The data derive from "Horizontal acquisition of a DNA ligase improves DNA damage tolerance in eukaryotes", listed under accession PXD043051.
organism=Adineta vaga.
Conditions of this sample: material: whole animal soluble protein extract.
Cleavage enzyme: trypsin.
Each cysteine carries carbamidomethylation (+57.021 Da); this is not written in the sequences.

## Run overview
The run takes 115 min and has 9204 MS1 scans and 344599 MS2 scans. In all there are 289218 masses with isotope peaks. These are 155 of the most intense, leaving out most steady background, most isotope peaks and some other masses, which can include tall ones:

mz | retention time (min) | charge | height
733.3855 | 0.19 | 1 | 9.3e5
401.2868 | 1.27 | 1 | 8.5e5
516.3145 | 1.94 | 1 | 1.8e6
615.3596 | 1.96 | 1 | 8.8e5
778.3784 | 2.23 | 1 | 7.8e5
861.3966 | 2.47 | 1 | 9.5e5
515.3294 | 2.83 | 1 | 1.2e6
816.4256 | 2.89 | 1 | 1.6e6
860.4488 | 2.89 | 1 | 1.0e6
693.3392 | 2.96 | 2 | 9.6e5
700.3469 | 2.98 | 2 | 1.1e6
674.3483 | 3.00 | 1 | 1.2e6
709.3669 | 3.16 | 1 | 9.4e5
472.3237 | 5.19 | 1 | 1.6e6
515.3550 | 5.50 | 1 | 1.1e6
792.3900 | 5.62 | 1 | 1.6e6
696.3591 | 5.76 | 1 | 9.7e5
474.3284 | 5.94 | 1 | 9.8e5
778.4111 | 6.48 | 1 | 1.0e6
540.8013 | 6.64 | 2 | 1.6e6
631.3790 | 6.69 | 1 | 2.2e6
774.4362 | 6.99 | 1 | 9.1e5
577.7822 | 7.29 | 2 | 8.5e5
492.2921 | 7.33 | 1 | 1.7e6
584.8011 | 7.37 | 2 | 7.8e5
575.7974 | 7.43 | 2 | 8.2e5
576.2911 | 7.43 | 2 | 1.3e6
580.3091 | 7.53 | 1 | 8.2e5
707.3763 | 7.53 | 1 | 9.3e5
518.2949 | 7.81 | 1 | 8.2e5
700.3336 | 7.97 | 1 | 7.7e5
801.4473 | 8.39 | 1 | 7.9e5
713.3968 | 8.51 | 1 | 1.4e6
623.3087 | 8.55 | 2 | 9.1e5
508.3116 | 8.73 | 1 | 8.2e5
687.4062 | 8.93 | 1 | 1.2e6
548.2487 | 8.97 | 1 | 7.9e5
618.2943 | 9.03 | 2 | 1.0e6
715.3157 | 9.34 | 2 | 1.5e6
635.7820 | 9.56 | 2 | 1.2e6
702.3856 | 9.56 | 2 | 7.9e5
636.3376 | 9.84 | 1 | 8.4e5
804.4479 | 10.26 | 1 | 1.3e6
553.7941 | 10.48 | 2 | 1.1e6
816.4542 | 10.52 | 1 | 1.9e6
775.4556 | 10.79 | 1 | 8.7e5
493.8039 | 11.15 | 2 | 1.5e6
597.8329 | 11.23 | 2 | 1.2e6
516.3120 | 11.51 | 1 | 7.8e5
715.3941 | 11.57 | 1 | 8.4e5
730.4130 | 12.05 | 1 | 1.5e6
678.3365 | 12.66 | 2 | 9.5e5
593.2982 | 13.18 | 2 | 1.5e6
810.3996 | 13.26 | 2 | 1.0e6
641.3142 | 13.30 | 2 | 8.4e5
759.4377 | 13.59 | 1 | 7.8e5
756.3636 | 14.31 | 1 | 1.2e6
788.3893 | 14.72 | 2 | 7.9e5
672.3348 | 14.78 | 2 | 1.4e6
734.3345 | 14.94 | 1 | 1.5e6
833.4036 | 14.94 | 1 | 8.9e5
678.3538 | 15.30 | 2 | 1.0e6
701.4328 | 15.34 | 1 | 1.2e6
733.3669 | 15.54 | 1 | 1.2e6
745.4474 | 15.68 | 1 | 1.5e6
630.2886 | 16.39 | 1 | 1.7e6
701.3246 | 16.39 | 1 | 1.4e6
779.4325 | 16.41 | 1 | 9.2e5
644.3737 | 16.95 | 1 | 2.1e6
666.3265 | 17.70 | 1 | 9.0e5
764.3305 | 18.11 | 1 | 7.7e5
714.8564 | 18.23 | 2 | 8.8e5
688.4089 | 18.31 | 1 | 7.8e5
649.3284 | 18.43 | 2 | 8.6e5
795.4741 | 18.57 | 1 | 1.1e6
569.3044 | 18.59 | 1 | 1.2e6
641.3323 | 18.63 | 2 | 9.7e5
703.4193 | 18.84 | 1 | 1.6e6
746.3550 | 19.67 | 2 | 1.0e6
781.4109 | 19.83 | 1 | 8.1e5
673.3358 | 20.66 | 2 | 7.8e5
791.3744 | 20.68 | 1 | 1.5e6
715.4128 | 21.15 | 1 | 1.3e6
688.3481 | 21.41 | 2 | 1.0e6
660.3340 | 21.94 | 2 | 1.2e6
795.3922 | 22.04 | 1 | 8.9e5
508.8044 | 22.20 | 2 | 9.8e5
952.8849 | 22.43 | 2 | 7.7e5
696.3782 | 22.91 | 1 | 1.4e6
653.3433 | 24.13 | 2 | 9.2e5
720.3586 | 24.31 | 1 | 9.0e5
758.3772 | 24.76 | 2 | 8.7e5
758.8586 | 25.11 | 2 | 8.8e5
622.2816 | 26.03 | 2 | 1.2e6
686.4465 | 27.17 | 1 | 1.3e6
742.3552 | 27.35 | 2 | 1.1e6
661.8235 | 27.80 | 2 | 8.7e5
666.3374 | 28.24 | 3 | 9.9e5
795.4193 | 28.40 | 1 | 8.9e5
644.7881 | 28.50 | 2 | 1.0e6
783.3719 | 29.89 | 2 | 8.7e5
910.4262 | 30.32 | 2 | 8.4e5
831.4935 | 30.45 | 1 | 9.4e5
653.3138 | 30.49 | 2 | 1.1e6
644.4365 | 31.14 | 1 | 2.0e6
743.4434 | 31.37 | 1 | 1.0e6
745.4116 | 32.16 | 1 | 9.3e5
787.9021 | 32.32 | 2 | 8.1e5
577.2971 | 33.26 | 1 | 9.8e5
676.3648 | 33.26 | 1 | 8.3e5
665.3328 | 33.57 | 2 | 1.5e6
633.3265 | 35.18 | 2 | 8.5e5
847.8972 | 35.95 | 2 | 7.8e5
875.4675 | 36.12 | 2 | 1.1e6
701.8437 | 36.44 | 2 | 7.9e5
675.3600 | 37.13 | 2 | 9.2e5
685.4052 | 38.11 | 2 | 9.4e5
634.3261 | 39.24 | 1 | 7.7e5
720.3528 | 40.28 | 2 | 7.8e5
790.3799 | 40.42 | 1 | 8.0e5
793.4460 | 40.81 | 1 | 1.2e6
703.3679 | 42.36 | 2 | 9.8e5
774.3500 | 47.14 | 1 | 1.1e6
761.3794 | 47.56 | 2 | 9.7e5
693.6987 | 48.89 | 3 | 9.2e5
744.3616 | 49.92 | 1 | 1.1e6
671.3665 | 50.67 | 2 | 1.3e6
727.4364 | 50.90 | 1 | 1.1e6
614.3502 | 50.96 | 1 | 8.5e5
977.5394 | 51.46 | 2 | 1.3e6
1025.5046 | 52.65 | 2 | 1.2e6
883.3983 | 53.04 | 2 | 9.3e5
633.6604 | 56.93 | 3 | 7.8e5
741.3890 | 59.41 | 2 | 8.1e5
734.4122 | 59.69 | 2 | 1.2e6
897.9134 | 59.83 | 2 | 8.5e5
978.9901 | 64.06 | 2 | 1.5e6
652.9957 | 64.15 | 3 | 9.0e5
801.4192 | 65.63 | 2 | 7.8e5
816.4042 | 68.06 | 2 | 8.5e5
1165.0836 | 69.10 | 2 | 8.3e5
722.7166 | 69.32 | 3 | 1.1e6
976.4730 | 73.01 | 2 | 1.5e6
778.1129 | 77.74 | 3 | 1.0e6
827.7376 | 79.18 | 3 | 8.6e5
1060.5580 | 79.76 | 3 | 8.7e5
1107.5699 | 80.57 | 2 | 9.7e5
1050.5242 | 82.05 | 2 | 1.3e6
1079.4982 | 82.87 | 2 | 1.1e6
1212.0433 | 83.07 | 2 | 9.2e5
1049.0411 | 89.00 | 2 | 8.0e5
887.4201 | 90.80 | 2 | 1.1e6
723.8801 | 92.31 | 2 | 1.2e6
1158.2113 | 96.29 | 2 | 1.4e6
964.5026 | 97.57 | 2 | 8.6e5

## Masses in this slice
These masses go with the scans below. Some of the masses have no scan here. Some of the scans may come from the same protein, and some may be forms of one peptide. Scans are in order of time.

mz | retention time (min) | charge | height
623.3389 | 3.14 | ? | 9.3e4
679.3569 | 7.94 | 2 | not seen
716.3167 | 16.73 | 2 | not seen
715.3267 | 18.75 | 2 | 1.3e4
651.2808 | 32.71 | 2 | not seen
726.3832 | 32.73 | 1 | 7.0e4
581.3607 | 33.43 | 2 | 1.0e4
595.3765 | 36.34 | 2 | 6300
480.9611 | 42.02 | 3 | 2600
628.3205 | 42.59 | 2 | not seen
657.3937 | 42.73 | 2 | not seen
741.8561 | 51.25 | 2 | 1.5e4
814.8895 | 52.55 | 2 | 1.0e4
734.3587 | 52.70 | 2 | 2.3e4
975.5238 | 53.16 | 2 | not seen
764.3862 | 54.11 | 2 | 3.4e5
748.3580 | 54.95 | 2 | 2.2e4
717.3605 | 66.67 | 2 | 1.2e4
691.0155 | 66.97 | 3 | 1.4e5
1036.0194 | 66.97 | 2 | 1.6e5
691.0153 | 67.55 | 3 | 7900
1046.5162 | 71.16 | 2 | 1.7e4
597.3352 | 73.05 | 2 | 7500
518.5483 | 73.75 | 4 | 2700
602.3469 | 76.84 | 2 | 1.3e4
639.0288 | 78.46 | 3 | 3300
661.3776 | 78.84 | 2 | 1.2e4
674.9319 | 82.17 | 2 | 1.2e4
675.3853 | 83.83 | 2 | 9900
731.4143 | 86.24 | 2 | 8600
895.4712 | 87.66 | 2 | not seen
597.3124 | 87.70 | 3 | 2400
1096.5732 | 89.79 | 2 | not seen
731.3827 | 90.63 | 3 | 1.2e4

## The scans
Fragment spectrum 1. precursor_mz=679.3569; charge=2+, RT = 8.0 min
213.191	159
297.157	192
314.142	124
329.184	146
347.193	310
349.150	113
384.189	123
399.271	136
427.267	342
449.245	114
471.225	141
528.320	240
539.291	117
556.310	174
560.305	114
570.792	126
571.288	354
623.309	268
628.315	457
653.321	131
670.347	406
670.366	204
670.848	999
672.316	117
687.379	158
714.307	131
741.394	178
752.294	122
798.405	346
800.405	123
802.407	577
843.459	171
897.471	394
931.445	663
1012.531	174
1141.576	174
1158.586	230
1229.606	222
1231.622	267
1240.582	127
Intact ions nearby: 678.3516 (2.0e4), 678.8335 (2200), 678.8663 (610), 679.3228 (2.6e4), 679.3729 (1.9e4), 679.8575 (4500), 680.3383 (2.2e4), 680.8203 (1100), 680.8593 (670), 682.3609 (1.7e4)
Likeliest peptide: KANIENQVNEAK
Estimated probability: 0.99
Identified fragments: 670.848 = precursor-NH3^2+, 931.445 = y8, 802.407 = y7, 670.347 = b6, 897.471 = b8, 571.288 = y10-NH3^2+, 798.405 = b7, 427.267 = b4, 347.193 = y3, 1158.586 = y10, 1229.606 = y11, 297.157 = b3-NH3, 556.310 = b5, 329.184 = y3-H2O, 399.271 = a4, 653.321 = b6-NH3, 570.792 = b10^2+, 539.291 = b5-NH3, 449.245 = b8^2+, 560.305 = y5

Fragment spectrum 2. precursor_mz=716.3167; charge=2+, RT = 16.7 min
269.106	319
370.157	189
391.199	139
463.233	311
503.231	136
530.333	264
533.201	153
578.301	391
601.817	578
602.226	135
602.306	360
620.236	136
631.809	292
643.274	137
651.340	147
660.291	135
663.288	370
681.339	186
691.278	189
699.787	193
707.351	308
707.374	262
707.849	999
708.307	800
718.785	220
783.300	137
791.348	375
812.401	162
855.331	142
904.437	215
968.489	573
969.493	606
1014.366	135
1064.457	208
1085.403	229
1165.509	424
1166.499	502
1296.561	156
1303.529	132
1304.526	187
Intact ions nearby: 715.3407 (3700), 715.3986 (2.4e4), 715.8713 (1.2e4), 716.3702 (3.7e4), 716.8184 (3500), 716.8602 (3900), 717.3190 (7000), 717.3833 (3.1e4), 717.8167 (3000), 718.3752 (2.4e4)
Likeliest peptide: KDCESYACAISK
Estimated probability: 0.99
Identified fragments: 578.301 = y5, 1085.403 = b9, 1304.526 = y11 iso1, 812.401 = y7, 533.201 = b4, 643.274 = b11^2+, 783.300 = b6, 620.236 = b5, 602.226 = b5-H2O, 1014.366 = b8, 1303.529 = y11

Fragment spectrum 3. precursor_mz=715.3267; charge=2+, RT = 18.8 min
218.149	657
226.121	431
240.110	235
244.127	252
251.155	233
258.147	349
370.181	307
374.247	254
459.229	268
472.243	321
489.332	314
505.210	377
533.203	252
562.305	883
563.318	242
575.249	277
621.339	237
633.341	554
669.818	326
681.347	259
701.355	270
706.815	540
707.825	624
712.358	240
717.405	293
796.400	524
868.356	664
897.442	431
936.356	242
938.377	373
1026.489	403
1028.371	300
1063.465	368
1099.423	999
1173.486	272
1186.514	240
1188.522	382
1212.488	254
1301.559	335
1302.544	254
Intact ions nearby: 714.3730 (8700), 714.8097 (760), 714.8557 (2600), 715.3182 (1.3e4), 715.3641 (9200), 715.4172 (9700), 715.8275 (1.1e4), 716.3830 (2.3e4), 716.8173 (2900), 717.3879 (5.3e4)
Likeliest peptide: KDCETYACAIAK
Estimated probability: 0.99
Identified fragments: 1099.423 = b9, 562.305 = y5, 868.356 = b7, 218.149 = y2, 633.341 = y6, 706.815 = precursor-NH3^2+, 796.400 = y7, 226.121 = b2-H2O, 897.442 = y8, 1026.489 = y9, 505.210 = a4, 1301.559 = y11, 1028.371 = b8, 1212.488 = b10, 244.127 = b2, 533.203 = b4, 1186.514 = y10

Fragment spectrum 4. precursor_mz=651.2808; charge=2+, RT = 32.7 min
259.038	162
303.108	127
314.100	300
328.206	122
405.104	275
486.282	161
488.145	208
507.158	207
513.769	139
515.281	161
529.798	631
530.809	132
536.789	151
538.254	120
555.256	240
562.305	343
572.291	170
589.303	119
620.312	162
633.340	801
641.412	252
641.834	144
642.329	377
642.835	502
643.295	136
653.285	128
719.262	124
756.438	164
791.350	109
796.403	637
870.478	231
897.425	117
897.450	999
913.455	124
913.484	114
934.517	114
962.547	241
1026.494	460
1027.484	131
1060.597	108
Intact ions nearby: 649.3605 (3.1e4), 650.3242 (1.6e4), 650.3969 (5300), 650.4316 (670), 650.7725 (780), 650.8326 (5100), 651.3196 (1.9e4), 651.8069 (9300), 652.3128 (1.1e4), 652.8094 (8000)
Compared with scan 3, this peptide measures about 128.09 Da lighter. The peaks in common include scan 3's y5, y6, y7, y8 and y9. Moved by the same mass: that scan's b4 to 405.104 (b3 here).
Likeliest peptide: DCETYACAIAK
Estimated probability: 0.99
Identified fragments: 897.450 = y8, 633.340 = y6, 796.403 = y7, 1026.494 = y9, 562.305 = y5, 405.104 = b3, 488.145 = b4-H2O

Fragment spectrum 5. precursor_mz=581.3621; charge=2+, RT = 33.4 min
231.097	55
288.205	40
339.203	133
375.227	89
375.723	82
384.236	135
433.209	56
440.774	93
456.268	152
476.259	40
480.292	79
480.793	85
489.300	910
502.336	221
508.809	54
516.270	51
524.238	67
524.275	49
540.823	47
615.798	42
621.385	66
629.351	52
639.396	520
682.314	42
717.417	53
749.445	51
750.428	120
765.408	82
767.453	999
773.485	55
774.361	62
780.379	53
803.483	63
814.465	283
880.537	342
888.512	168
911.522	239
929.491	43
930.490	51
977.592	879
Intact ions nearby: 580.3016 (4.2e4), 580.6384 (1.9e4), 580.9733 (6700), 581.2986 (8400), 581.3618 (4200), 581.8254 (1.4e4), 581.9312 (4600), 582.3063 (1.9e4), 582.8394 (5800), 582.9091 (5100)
Likeliest peptide: AIPIQHTLIR
Estimated probability: 0.99
Identified fragments: 767.453 = y6, 489.300 = y8^2+, 977.592 = y8, 639.396 = y5, 880.537 = y7, 502.336 = y4, 339.203 = internal PIQ, 750.428 = y6-NH3, 440.774 = y7^2+, 375.227 = y6-H2O^2+, 480.793 = y8-H2O^2+ iso1, 480.292 = y8-H2O^2+, 621.385 = y5-H2O, 749.445 = y6-H2O, 288.205 = y2, 476.259 = internal PIQH

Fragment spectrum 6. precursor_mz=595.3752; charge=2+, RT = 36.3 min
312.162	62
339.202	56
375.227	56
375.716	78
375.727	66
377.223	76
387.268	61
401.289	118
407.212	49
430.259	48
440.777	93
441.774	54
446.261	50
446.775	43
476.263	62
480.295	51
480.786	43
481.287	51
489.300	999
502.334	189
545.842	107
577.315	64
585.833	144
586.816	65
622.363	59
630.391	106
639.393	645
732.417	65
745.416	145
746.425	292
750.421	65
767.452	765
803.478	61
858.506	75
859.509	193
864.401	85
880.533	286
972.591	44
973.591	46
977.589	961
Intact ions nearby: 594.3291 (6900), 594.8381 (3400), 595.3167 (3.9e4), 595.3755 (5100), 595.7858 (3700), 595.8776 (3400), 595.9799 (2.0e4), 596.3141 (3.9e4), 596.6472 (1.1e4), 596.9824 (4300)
Likeliest peptide: VIPIQHTLIR
Estimated probability: 0.99
Identified fragments: 489.300 = y8^2+, 977.589 = y8, 767.452 = y6, 639.393 = y5, 880.533 = y7, 502.334 = y4, 401.289 = y3, 545.842 = y9^2+, 440.777 = y7^2+, 375.716 = y6-NH3^2+, 750.421 = y6-NH3, 476.263 = internal PIQH, 622.363 = y5-NH3, 375.227 = y6-H2O^2+, 339.202 = internal PIQ, 480.295 = y8-H2O^2+, 481.287 = y8-NH3^2+ iso1, 480.786 = y8-NH3^2+

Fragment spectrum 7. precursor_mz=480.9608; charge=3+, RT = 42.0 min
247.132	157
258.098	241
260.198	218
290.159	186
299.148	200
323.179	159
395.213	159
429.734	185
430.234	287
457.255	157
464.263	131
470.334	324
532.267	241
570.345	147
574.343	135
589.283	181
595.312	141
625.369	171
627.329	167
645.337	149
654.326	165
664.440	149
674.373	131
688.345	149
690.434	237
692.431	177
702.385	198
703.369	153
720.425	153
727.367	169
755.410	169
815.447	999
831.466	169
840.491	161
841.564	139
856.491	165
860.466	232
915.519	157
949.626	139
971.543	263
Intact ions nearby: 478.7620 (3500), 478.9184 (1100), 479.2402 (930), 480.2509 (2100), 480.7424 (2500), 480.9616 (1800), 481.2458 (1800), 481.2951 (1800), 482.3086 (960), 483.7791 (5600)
Likeliest peptide: GVGIHHSGLLPIIK
Estimated probability: 0.60
Identified fragments: 470.334 = y4, 971.543 = b10, 260.198 = y2, 429.734 = b9^2+, 692.431 = y13^2+, 727.367 = b8-H2O, 688.345 = b7, 464.263 = b5

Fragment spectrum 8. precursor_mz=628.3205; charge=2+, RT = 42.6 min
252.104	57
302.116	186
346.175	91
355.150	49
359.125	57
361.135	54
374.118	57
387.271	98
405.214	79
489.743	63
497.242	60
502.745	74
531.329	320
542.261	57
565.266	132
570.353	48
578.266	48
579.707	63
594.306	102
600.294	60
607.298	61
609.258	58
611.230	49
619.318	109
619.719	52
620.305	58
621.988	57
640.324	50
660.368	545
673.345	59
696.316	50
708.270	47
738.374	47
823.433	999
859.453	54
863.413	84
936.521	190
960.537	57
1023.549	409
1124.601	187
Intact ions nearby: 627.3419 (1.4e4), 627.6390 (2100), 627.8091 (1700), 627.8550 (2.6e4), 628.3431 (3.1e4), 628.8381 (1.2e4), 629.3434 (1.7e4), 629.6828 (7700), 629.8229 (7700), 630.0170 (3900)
Likeliest peptide: MTSIYEGSIVR
Estimated probability: 0.99
Identified fragments: 823.433 = y7, 660.368 = y6, 1023.549 = y9, 531.329 = y5, 936.521 = y8, 1124.601 = y10, 302.116 = b3-H2O, 619.318 = precursor-H2O^2+, 387.271 = y3, 578.266 = b5-H2O

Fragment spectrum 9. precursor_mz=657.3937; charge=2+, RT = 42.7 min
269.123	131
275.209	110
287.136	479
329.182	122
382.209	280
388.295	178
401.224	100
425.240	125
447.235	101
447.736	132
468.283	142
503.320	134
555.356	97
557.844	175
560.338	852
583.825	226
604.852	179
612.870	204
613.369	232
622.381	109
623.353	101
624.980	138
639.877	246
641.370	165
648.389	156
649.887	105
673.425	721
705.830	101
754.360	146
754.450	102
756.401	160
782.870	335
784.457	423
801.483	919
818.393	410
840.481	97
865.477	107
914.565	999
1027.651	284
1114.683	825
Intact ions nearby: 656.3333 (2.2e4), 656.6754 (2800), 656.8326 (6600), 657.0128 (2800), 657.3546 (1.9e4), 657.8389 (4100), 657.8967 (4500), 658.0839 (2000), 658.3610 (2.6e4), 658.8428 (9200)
Likeliest peptide: AQSLLQIGDLKK
Estimated probability: 0.99
Identified fragments: 914.565 = y8, 801.483 = y7, 560.338 = y5, 1114.683 = y10, 673.425 = y6, 287.136 = b3, 784.457 = y7-NH3, 1027.651 = y9, 382.209 = b4-H2O, 613.369 = y11-NH3^2+, 612.870 = y11-H2O^2+, 388.295 = y3, 557.844 = y10^2+, 641.370 = b6, 648.389 = precursor-H2O^2+, 503.320 = y4, 269.123 = b3-H2O, 329.182 = internal QSL, 275.209 = y2, 754.450 = b7, 623.353 = b6-H2O

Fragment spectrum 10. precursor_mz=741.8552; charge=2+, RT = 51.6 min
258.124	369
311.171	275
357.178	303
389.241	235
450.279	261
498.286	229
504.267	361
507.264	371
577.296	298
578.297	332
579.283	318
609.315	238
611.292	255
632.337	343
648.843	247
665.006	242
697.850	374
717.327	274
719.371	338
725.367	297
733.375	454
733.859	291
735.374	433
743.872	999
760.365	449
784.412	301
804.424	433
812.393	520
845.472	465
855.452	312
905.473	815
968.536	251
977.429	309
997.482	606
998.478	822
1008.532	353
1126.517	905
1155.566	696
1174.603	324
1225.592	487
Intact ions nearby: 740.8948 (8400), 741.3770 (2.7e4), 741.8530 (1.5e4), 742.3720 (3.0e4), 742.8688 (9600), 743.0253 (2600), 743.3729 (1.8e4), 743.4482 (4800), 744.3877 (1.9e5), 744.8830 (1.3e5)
Likeliest peptide: unidentified

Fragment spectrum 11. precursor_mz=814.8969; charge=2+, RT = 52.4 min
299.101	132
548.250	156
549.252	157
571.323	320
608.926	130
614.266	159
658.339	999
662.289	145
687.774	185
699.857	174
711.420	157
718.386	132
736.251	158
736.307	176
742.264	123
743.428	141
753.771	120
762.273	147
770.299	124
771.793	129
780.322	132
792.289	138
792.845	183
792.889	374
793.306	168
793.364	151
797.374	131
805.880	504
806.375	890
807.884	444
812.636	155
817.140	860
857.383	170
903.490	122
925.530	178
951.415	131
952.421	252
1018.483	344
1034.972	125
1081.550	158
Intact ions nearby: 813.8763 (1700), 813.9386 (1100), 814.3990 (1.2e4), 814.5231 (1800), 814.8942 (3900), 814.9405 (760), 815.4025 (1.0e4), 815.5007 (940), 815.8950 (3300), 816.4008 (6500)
Likeliest peptide: FREDNFSAAMATLR
Estimated probability: 0.40
Identified fragments: 806.375 = precursor-NH3^2+, 805.880 = precursor-H2O^2+, 1081.550 = y10, 548.250 = b4, 662.289 = b5

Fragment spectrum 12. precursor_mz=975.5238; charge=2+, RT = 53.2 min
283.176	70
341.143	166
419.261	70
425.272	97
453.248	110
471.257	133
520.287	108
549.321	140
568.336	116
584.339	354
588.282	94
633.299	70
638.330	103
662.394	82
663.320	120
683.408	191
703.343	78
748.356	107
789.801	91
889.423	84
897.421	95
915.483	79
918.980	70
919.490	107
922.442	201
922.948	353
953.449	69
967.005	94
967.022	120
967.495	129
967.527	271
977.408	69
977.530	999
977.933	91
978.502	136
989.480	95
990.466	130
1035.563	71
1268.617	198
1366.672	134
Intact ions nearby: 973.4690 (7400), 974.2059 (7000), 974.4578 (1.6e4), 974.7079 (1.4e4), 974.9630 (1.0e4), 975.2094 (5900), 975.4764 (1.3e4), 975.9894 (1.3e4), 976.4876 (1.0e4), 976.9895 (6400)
Likeliest peptide: not identified

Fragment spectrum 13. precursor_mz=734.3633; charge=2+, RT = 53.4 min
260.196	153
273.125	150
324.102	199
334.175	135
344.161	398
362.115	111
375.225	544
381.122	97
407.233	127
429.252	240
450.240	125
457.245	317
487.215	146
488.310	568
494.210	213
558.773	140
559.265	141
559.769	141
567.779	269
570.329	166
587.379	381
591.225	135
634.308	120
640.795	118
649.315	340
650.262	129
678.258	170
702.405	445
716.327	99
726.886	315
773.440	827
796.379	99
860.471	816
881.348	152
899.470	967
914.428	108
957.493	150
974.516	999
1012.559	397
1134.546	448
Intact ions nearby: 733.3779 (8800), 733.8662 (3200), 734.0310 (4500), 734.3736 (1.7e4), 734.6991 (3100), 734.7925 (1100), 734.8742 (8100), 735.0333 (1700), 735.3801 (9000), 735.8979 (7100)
Likeliest peptide: LGYCNSADVIDLK
Estimated probability: 0.99
Identified fragments: 974.516 = y9, 773.440 = y7, 860.471 = y8, 488.310 = y4, 375.225 = y3, 1134.546 = y10, 702.405 = y6, 587.379 = y5, 649.315 = y11^2+, 567.779 = y10^2+, 494.210 = b4, 324.102 = internal YC, 678.258 = b6-NH3, 260.196 = y2, 881.348 = b8, 957.493 = y9-NH3, 559.265 = y10-NH3^2+, 559.769 = y10-NH3^2+ iso1, 558.773 = y10-H2O^2+, 334.175 = b3, 591.225 = b5-NH3, 640.795 = y11-NH3^2+, 362.115 = internal CNS, 381.122 = internal GYC

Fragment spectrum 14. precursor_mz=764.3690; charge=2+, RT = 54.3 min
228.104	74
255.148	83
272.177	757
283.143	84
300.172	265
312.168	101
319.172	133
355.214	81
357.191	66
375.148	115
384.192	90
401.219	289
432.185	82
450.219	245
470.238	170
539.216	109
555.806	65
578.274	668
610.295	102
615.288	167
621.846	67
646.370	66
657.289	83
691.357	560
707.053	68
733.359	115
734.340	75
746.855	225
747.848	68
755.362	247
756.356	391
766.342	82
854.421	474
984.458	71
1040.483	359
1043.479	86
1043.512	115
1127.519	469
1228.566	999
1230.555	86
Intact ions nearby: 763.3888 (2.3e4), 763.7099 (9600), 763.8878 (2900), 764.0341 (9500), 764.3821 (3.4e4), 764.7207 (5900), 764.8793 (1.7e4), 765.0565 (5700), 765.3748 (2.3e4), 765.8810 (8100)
Likeliest peptide: WITSGEYIQMSGR
Estimated probability: 0.99
Identified fragments: 1228.566 = y11, 272.177 = a2, 578.274 = y5, 691.357 = y6, 854.421 = y7, 1127.519 = y10, 1040.483 = y9, 401.219 = b3, 300.172 = b2, 755.362 = precursor-H2O^2+, 450.219 = y4, 470.238 = b4-H2O, 319.172 = y3

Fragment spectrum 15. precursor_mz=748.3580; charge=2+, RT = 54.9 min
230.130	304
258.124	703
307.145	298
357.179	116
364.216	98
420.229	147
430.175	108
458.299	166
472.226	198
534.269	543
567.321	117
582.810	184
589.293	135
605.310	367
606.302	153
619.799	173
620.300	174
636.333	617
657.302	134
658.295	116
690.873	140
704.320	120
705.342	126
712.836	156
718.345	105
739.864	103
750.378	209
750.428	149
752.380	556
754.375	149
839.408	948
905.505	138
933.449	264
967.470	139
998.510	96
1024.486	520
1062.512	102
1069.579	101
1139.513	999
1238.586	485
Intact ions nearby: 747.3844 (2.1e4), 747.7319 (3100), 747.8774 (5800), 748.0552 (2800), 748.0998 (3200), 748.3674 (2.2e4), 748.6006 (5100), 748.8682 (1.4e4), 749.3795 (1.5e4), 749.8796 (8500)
Likeliest peptide: AWVDGQSFANICK
Estimated probability: 0.99
Identified fragments: 1139.513 = y10, 839.408 = y7, 258.124 = b2, 752.380 = y6, 534.269 = y4, 1024.486 = y9, 1238.586 = y11, 605.310 = y5, 230.130 = a2, 307.145 = y2, 472.226 = b4, 620.300 = y11^2+ iso1, 619.799 = y11^2+, 712.836 = y12^2+, 420.229 = y3, 967.470 = y8, 657.302 = b6, 704.320 = y12-NH3^2+

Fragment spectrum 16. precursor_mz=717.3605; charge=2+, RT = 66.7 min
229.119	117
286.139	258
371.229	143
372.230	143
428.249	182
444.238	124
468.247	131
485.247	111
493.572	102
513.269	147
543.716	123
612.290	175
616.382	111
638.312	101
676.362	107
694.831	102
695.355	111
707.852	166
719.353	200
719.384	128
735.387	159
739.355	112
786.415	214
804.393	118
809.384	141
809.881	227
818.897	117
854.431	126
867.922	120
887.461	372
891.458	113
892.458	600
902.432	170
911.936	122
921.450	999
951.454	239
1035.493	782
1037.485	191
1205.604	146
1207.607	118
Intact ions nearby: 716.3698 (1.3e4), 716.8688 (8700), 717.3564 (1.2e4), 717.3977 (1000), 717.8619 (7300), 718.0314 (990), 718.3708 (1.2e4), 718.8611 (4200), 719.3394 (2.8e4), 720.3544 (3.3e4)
Likeliest peptide: VEGINPEFMLER
Estimated probability: 0.90
Identified fragments: 921.450 = y7, 1035.493 = y8, 286.139 = b3, 513.269 = b5, 1205.604 = y10, 229.119 = b2, 739.355 = b7, 695.355 = y5

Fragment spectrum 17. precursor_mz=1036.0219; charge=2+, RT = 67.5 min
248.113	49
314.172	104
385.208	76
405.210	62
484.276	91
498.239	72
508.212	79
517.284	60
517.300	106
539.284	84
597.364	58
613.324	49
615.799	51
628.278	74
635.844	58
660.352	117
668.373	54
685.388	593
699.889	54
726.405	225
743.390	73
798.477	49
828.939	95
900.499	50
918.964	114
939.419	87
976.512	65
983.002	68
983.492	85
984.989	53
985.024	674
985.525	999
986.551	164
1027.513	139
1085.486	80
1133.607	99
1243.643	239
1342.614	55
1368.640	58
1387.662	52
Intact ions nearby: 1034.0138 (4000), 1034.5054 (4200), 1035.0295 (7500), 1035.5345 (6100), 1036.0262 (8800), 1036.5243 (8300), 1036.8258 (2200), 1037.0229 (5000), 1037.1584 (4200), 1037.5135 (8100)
Likeliest peptide: SFYQFQHFSTIPALQEK
Estimated probability: 0.90
Identified fragments: 685.388 = y6, 986.551 = y9, 1027.513 = precursor-NH3^2+, 918.964 = y15^2+, 517.300 = y4, 1133.607 = y10, 983.492 = y16-H2O^2+, 539.284 = internal PALQE, 1085.486 = b8, 508.212 = b4-H2O, 628.278 = b10-H2O^2+, 635.844 = y11^2+, 1368.640 = b11-H2O, 798.477 = y7

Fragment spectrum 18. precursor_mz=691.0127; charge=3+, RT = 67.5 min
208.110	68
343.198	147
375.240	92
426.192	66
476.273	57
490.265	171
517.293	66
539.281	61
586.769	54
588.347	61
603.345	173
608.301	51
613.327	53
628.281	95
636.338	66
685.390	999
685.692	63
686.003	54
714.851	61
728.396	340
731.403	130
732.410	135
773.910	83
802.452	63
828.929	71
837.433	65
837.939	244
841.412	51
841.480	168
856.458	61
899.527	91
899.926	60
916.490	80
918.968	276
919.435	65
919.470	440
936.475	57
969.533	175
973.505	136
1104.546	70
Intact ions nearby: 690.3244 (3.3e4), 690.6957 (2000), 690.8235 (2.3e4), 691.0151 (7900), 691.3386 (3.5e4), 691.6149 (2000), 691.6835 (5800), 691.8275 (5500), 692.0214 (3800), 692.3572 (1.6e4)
Same neutral mass as scan 17, at another charge and at about the same time. Recurring here: that scan's y4, y6 and y15^2+.
Likeliest peptide: SFYQFQHFSTIPALQEK
Estimated probability: 0.90
Identified fragments: 685.390 = y6, 919.470 = y15^2+ iso1, 918.968 = y15^2+, 969.533 = y9-NH3, 343.198 = y6^2+, 628.281 = b10-H2O^2+, 899.527 = y8, 828.929 = y14-NH3^2+, 517.293 = y4, 837.433 = y14^2+, 539.281 = internal PALQE, 586.769 = b9^2+

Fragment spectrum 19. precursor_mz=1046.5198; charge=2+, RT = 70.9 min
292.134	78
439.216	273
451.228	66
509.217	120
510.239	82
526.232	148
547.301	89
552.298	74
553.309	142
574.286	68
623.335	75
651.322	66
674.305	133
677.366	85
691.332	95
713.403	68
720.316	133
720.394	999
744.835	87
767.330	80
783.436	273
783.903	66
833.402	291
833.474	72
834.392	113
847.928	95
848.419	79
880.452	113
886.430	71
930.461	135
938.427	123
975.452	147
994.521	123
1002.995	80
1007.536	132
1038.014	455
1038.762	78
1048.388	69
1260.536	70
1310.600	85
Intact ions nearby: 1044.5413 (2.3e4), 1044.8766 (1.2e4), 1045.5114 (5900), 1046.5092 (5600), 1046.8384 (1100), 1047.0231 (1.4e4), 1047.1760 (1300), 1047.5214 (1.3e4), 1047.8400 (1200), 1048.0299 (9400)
Likeliest peptide: SFYQFQHFSSIPALYEK
Estimated probability: 0.99
Identified fragments: 720.394 = y6, 1038.014 = precursor-NH3^2+, 439.216 = y3, 526.232 = b4, 1007.536 = y9, 938.427 = b7, 847.928 = y14^2+, 1002.995 = y16^2+, 623.335 = y5, 552.298 = y4, 833.474 = y7, 574.286 = internal PALYE, 783.903 = y13^2+

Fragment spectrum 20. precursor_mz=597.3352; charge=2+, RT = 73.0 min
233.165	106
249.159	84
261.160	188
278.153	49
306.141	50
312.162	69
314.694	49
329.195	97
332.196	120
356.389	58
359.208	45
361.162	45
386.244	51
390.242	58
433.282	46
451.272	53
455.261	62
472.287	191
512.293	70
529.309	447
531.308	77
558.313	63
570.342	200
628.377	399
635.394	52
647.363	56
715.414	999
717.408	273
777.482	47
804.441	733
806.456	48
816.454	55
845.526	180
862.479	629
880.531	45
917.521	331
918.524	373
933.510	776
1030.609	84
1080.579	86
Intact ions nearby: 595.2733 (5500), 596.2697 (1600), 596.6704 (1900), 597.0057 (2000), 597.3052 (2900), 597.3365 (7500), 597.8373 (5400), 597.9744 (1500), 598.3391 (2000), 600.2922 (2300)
Likeliest peptide: YILSFLQPGR
Estimated probability: 0.90
Identified fragments: 804.441 = y7, 918.524 = y8 iso1, 917.521 = y8, 717.408 = y6, 570.342 = y5, 329.195 = y3, 1030.609 = y9, 249.159 = a2, 390.242 = b3, 359.208 = y6^2+

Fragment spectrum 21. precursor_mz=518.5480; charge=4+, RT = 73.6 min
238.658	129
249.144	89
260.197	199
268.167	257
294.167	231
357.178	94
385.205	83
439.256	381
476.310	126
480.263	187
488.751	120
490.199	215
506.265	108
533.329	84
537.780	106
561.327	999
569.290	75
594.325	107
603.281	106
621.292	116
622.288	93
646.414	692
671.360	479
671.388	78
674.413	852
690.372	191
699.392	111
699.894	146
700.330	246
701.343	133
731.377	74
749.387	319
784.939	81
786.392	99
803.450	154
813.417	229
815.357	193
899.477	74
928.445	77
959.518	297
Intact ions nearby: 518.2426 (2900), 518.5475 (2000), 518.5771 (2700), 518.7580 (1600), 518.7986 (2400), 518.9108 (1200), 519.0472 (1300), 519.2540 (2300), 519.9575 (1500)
Likeliest peptide: RHPLGLPLLDPIKDMDIK
Estimated probability: 0.99
Identified fragments: 561.327 = b5, 674.413 = b6, 646.414 = a6, 439.256 = internal PLLD, 749.387 = y6, 959.518 = y8, 268.167 = internal PLG, 700.330 = internal PIKDMD, 294.167 = b2, 490.199 = internal KDMD, 260.197 = y2, 480.263 = y8^2+, 699.894 = y12^2+ iso1, 621.292 = y5, 699.392 = y12^2+, 506.265 = y4, 594.325 = y10^2+, 537.780 = y9^2+, 603.281 = y5-H2O, 533.329 = a5, 731.377 = y6-H2O

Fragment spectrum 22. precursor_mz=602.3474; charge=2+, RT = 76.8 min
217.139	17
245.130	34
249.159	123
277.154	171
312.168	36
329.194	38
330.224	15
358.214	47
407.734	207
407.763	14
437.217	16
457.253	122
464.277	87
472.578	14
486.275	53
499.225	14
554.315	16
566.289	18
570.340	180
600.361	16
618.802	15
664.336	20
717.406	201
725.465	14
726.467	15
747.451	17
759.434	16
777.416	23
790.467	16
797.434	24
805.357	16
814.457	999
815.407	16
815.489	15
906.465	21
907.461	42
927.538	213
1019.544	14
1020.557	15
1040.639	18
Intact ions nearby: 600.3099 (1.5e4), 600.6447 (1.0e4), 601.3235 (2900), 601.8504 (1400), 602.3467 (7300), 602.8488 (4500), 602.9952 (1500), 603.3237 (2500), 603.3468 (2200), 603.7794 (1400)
Likeliest peptide: YLLPFLQPGR
Estimated probability: 0.50
Not ruled out: YILPFLQPGR, 0.50
Identified fragments, assuming the first: 814.457 = y7, 927.538 = y8, 407.734 = y7^2+, 717.406 = y6, 570.340 = y5, 277.154 = b2, 249.159 = a2, 457.253 = y4, 464.277 = y8^2+, 486.275 = internal PFLQ, 358.214 = internal LPF, 329.194 = y3, 312.168 = y3-NH3, 245.130 = internal PF, 797.434 = y7-NH3, 1040.639 = y9, 747.451 = b6

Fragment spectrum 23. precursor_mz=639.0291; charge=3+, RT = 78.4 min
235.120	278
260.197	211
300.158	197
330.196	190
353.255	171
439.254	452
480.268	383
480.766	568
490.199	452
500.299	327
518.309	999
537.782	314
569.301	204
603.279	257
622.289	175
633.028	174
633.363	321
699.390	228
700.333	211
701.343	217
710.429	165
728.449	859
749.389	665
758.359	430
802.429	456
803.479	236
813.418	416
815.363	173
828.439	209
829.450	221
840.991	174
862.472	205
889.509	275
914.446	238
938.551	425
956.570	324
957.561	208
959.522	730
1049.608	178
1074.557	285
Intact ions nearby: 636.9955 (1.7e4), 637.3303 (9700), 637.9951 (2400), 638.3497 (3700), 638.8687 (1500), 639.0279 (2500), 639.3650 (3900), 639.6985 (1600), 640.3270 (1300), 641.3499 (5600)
Compared with scan 21, the neutral mass is about 156.10 Da lighter. Shared peaks include that scan's y2, y6, y8, y8^2+, y9^2+ and y12^2+. Moved by the same mass: that scan's b6 to 518.309 (b5 here).
Likeliest peptide: HPLGLPLLDPIKDMDIK
Estimated probability: 0.99
Identified fragments: 518.309 = b5, 728.449 = b7, 959.522 = y8, 749.389 = y6, 439.254 = internal PLLD, 490.199 = internal KDMD, 938.551 = b9-H2O, 480.268 = y8^2+, 500.299 = b5-H2O, 956.570 = b9, 633.363 = precursor-NH3^3+, 537.782 = y9^2+, 1074.557 = y9, 235.120 = b2, 889.509 = y16^2+, 603.279 = y5-H2O, 699.390 = y12^2+, 260.197 = y2, 700.333 = internal PIKDMD, 828.439 = b15^2+, 862.472 = y7, 330.196 = b3-H2O, 633.028 = precursor-H2O^3+, 840.991 = y15^2+, 710.429 = b7-H2O

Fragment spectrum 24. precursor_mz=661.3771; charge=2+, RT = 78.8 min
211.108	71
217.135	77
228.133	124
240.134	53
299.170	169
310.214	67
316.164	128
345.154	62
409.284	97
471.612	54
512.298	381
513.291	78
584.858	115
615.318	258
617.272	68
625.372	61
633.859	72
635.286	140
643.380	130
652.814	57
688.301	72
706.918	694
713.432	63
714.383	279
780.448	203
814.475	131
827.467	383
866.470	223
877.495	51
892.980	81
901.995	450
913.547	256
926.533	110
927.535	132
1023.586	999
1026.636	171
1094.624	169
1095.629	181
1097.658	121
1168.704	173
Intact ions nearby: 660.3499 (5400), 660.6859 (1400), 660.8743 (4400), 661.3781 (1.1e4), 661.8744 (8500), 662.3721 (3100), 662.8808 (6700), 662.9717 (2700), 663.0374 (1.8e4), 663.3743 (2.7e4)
Likeliest peptide: NLAPVIVFSFSK
Estimated probability: 0.99
Identified fragments: 1023.586 = y9, 827.467 = y7, 512.298 = y9^2+, 714.383 = y6, 615.318 = y5, 1095.629 = y10 iso1, 299.170 = b3, 1094.624 = y10, 643.380 = internal PVIVFS, 228.133 = b2, 926.533 = y8, 211.108 = b2-NH3, 310.214 = internal PVI

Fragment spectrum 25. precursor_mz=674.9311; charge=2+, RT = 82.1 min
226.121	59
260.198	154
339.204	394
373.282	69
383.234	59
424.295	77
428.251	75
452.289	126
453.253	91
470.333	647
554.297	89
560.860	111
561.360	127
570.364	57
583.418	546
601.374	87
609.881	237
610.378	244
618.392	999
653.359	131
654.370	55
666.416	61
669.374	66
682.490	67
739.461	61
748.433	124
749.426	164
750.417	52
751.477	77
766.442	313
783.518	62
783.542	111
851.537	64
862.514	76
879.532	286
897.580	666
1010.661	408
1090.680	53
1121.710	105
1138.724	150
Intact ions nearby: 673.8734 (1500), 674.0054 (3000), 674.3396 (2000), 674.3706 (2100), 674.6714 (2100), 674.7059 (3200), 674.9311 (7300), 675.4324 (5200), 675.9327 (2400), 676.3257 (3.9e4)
Likeliest peptide: LPQINTVLPLLK
Estimated probability: 0.99
Identified fragments: 618.392 = y11^2+, 897.580 = y8, 470.333 = y4, 583.418 = y5, 1010.661 = y9, 339.204 = b3, 766.442 = b7, 879.532 = b8, 610.378 = y11-NH3^2+ iso1, 609.881 = y11-NH3^2+, 749.426 = b7-NH3, 260.198 = y2, 1138.724 = y10, 561.360 = y10-H2O^2+ iso1, 452.289 = b4, 748.433 = b7-H2O, 560.860 = y10-H2O^2+, 783.542 = y7, 554.297 = internal PQINT, 424.295 = a4, 862.514 = b8-NH3, 428.251 = internal INTV, 373.282 = y3, 682.490 = y6, 851.537 = a8, 666.416 = precursor-NH3^2+, 226.121 = internal PQ

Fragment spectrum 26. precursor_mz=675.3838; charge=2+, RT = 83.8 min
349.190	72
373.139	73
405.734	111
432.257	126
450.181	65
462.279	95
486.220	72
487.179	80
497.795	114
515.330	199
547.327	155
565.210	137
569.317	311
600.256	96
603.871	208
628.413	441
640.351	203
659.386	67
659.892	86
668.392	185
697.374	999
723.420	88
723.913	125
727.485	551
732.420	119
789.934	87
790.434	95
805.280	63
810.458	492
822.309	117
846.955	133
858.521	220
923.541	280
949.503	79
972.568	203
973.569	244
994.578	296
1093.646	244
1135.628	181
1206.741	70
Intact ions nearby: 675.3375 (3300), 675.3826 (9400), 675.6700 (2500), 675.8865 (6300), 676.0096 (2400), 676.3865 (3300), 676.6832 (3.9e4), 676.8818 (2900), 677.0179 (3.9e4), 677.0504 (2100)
Likeliest peptide: LTYNMVLNLLR
Estimated probability: 0.99
Identified fragments: 727.485 = y6, 628.413 = y5, 973.569 = y8 iso1, 858.521 = y7, 972.568 = y8, 515.330 = y4, 1135.628 = y9

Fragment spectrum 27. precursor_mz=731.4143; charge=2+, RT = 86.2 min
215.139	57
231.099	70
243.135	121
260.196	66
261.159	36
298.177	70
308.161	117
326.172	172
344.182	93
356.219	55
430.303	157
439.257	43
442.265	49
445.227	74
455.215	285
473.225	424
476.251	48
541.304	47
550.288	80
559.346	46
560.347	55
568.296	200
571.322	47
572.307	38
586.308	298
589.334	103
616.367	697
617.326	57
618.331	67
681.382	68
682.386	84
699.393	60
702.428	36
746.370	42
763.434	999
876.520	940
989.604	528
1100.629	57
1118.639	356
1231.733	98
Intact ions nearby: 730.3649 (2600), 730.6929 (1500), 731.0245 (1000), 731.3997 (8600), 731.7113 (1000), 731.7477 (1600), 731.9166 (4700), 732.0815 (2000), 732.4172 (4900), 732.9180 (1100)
Likeliest peptide: ETIEILFGEGLIK
Estimated probability: 0.99
Identified fragments: 763.434 = y7, 876.520 = y8, 616.367 = y6, 989.604 = y9, 473.225 = b4, 1118.639 = y10, 586.308 = b5, 455.215 = b4-H2O, 568.296 = b5-H2O, 326.172 = b3-H2O, 430.303 = y4, 243.135 = internal IE, 1231.733 = y11, 344.182 = b3, 445.227 = a4, 231.099 = b2, 681.382 = b6-H2O, 260.196 = y2, 699.393 = b6, 1100.629 = y10-H2O, 215.139 = internal TI, 356.219 = internal IEI, 559.346 = y5, 261.159 = internal LF

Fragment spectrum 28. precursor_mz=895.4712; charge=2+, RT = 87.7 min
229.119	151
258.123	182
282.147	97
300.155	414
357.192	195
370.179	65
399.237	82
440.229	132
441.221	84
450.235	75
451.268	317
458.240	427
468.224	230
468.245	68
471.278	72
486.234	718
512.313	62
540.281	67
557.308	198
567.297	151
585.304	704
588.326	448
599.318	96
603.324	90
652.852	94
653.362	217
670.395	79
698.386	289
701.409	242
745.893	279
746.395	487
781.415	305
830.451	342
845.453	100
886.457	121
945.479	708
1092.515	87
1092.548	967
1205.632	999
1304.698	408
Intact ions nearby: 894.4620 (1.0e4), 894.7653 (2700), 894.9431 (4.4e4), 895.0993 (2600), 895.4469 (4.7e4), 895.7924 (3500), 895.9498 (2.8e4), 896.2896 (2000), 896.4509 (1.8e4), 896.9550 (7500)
Likeliest peptide: EVAWVIFDEIHYLR
Estimated probability: 0.99
Identified fragments: 1205.632 = y9, 1092.548 = y8, 486.234 = b4, 945.479 = y7, 585.304 = b5, 746.395 = y11^2+ iso1, 588.326 = y4, 458.240 = a4, 300.155 = b3, 1304.698 = y10, 830.451 = y6, 451.268 = y3, 781.415 = y12^2+, 698.386 = b6, 745.893 = y11^2+, 701.409 = y5, 468.224 = b4-H2O, 557.308 = a5, 357.192 = internal VAW, 258.123 = internal AW, 229.119 = b2, 567.297 = b5-H2O, 886.457 = precursor-H2O^2+, 845.453 = b7, 282.147 = b3-H2O, 652.852 = y10^2+, 603.324 = y9^2+, 399.237 = internal WVI, 670.395 = a6

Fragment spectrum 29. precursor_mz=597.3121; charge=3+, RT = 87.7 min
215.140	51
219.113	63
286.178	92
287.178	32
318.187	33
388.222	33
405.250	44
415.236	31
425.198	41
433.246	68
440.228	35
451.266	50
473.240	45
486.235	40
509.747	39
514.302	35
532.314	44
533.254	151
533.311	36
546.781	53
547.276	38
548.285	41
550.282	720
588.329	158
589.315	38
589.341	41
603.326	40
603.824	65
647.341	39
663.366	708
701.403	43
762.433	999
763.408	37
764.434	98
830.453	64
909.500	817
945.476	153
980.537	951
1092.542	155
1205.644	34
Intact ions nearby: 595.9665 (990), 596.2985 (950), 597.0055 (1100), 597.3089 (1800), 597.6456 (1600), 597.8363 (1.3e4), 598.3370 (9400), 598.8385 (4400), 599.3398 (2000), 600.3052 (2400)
The same neutral mass as scan 28, at another charge and at about the same time. Shared peaks include scan 28's y3, y4, y5, y6, y7, y8, y9 and y9^2+.
Likeliest peptide: EVAWVIFDEIHYLR
Estimated probability: 0.90
Identified fragments: 588.329 = y4, 1092.542 = y8, 945.476 = y7, 830.453 = y6, 546.781 = y8^2+, 451.266 = y3, 473.240 = y7^2+, 701.403 = y5, 486.235 = b4, 603.326 = y9^2+, 1205.644 = y9

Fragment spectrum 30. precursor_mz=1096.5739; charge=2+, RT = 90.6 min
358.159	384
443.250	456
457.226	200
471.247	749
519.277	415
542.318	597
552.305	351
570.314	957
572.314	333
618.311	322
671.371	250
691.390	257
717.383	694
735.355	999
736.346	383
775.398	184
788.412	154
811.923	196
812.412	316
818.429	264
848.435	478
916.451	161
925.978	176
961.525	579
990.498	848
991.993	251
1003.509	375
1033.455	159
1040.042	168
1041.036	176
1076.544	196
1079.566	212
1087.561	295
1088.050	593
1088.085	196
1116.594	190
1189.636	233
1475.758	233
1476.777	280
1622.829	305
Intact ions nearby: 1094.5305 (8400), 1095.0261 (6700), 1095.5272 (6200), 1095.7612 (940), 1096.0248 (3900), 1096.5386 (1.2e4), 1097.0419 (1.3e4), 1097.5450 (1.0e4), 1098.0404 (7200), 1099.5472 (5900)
Likeliest peptide: LVEEVFTNAIDLLSEEDKK
Estimated probability: 0.99
Identified fragments: 735.355 = y6, 570.314 = b5, 990.498 = y17^2+, 471.247 = b4, 717.383 = b6, 542.318 = a5, 1088.050 = precursor-NH3^2+, 961.525 = y8, 848.435 = y7, 443.250 = a4, 519.277 = y4, 358.159 = internal VEE, 1003.509 = b9, 552.305 = b5-H2O, 1622.829 = y14, 1087.561 = precursor-H2O^2+, 818.429 = b7, 1189.636 = y10, 1475.758 = y13, 457.226 = internal VEEV, 811.923 = y14^2+, 1076.544 = y9, 1116.594 = b10, 925.978 = y16^2+, 1040.042 = y18^2+

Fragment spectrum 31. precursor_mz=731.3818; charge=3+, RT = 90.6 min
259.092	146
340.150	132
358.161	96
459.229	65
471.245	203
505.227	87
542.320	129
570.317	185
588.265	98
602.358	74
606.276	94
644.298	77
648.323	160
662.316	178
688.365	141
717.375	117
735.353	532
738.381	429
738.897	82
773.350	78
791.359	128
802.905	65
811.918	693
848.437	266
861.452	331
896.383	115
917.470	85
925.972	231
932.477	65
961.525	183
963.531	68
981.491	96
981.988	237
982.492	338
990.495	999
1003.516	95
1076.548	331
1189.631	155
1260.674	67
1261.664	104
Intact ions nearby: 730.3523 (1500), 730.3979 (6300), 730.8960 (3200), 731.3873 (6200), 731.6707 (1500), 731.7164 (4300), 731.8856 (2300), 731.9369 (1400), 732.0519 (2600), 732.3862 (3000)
Same neutral mass as scan 30, at another charge and at about the same time. The peaks in common include that scan's y6, y7, y8, y9, y10, y14^2+, y16^2+ and y17^2+.
Likeliest peptide: LVEEVFTNAIDLLSEEDKK
Estimated probability: 0.99
Identified fragments: 990.495 = y17^2+, 811.918 = y14^2+, 735.353 = y6, 738.381 = y13^2+, 982.492 = y17-NH3^2+ iso1, 861.452 = y15^2+, 1076.548 = y9, 848.437 = y7, 981.988 = y17-NH3^2+, 925.972 = y16^2+, 471.245 = b4, 570.317 = b5, 961.525 = y8, 648.323 = y5, 1189.631 = y10, 259.092 = internal EE, 340.150 = internal VEE-H2O, 542.320 = a5, 717.375 = b6, 358.161 = internal VEE, 981.491 = y17-H2O^2+, 1003.516 = b9, 505.227 = internal EEVF, 917.470 = y16-NH3^2+, 1260.674 = y11, 802.905 = y14-H2O^2+, 932.477 = b8

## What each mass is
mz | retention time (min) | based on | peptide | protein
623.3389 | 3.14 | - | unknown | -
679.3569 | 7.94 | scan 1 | KANIENQVNEAK | a variant or close relative of Exosome RNA helicase MTR4 (A0A813UAH0)
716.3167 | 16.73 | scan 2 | KDCESYACAISK | Exosome RNA helicase MTR4 (A0A813UAH0)
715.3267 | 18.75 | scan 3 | KDCETYACAIAK | a variant or close relative of Exosome RNA helicase MTR4 (A0A813UAH0)
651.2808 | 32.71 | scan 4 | DCETYACAIAK | a variant or close relative of Exosome RNA helicase MTR4 (A0A813UAH0)
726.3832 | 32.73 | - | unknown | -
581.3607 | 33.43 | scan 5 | AIPIQHTLIR | Exosome RNA helicase MTR4 (A0A813UAH0)
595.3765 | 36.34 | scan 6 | VIPIQHTLIR | a variant or close relative of Exosome RNA helicase MTR4 (A0A813UAH0)
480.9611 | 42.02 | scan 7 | GVGIHHSGLLPIIK (uncertain) | Exosome RNA helicase MTR4 (A0A813UAH0), if the peptide is right
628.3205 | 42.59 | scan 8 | MTSIYEGSIVR | Exosome RNA helicase MTR4 (A0A813UAH0)
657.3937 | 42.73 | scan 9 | AQSLLQIGDLKK | Exosome RNA helicase MTR4 (A0A813UAH0)
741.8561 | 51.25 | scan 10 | unknown | -
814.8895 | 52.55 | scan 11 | FREDNFSAAMATLR (only a guess) | Exosome RNA helicase MTR4 (A0A813UAH0), if the peptide is right
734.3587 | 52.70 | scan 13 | LGYCNSADVIDLK | Exosome RNA helicase MTR4 (A0A813UAH0)
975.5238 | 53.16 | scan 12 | unknown | -
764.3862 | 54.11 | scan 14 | WITSGEYIQMSGR | Exosome RNA helicase MTR4 (A0A813UAH0)
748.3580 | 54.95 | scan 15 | AWVDGQSFANICK | a variant or close relative of Exosome RNA helicase MTR4 (A0A813UAH0)
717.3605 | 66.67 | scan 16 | VEGINPEFMLER | Exosome RNA helicase MTR4 (A0A813UAH0)
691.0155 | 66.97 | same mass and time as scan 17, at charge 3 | SFYQFQHFSTIPALQEK | Exosome RNA helicase MTR4 (A0A813UAH0)
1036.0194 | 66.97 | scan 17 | SFYQFQHFSTIPALQEK | Exosome RNA helicase MTR4 (A0A813UAH0)
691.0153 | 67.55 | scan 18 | SFYQFQHFSTIPALQEK | Exosome RNA helicase MTR4 (A0A813UAH0)
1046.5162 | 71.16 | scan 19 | SFYQFQHFSSIPALYEK | a variant or close relative of Exosome RNA helicase MTR4 (A0A813UAH0)
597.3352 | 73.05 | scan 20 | YILSFLQPGR | a variant or close relative of Exosome RNA helicase MTR4 (A0A813UAH0)
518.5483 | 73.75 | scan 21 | RHPLGLPLLDPIKDMDIK | Exosome RNA helicase MTR4 (A0A813UAH0)
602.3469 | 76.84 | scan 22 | YLLPFLQPGR (I or L uncertain) | Exosome RNA helicase MTR4 (A0A813UAH0)
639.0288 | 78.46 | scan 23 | HPLGLPLLDPIKDMDIK | Exosome RNA helicase MTR4 (A0A813UAH0)
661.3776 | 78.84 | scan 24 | NLAPVIVFSFSK | Exosome RNA helicase MTR4 (A0A813UAH0)
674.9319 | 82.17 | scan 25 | LPQINTVLPLLK | Exosome RNA helicase MTR4 (A0A813UAH0)
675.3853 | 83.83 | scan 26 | LTYNMVLNLLR | Exosome RNA helicase MTR4 (A0A813UAH0)
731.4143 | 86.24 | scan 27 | ETIEILFGEGLIK | Exosome RNA helicase MTR4 (A0A813UAH0)
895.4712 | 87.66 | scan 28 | EVAWVIFDEIHYLR | Exosome RNA helicase MTR4 (A0A813UAH0)
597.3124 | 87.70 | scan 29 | EVAWVIFDEIHYLR | Exosome RNA helicase MTR4 (A0A813UAH0)
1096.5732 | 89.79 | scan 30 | LVEEVFTNAIDLLSEEDKK | Exosome RNA helicase MTR4 (A0A813UAH0)
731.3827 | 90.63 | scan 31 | LVEEVFTNAIDLLSEEDKK | Exosome RNA helicase MTR4 (A0A813UAH0)

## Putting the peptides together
- Scans 1, 2, 3, 4, 5, 6, 8, 9, 13, 14, 15, 16, 17, 18, 19, 20, 21, 22, 23, 24, 25, 26, 27, 28, 29, 30 and 31: 24 peptides of Exosome RNA helicase MTR4 (EDS130_LOCUS5989, A0A813UAH0, Adineta ricciae) or of its close relatives. Scans 7 and 11 may belong here too.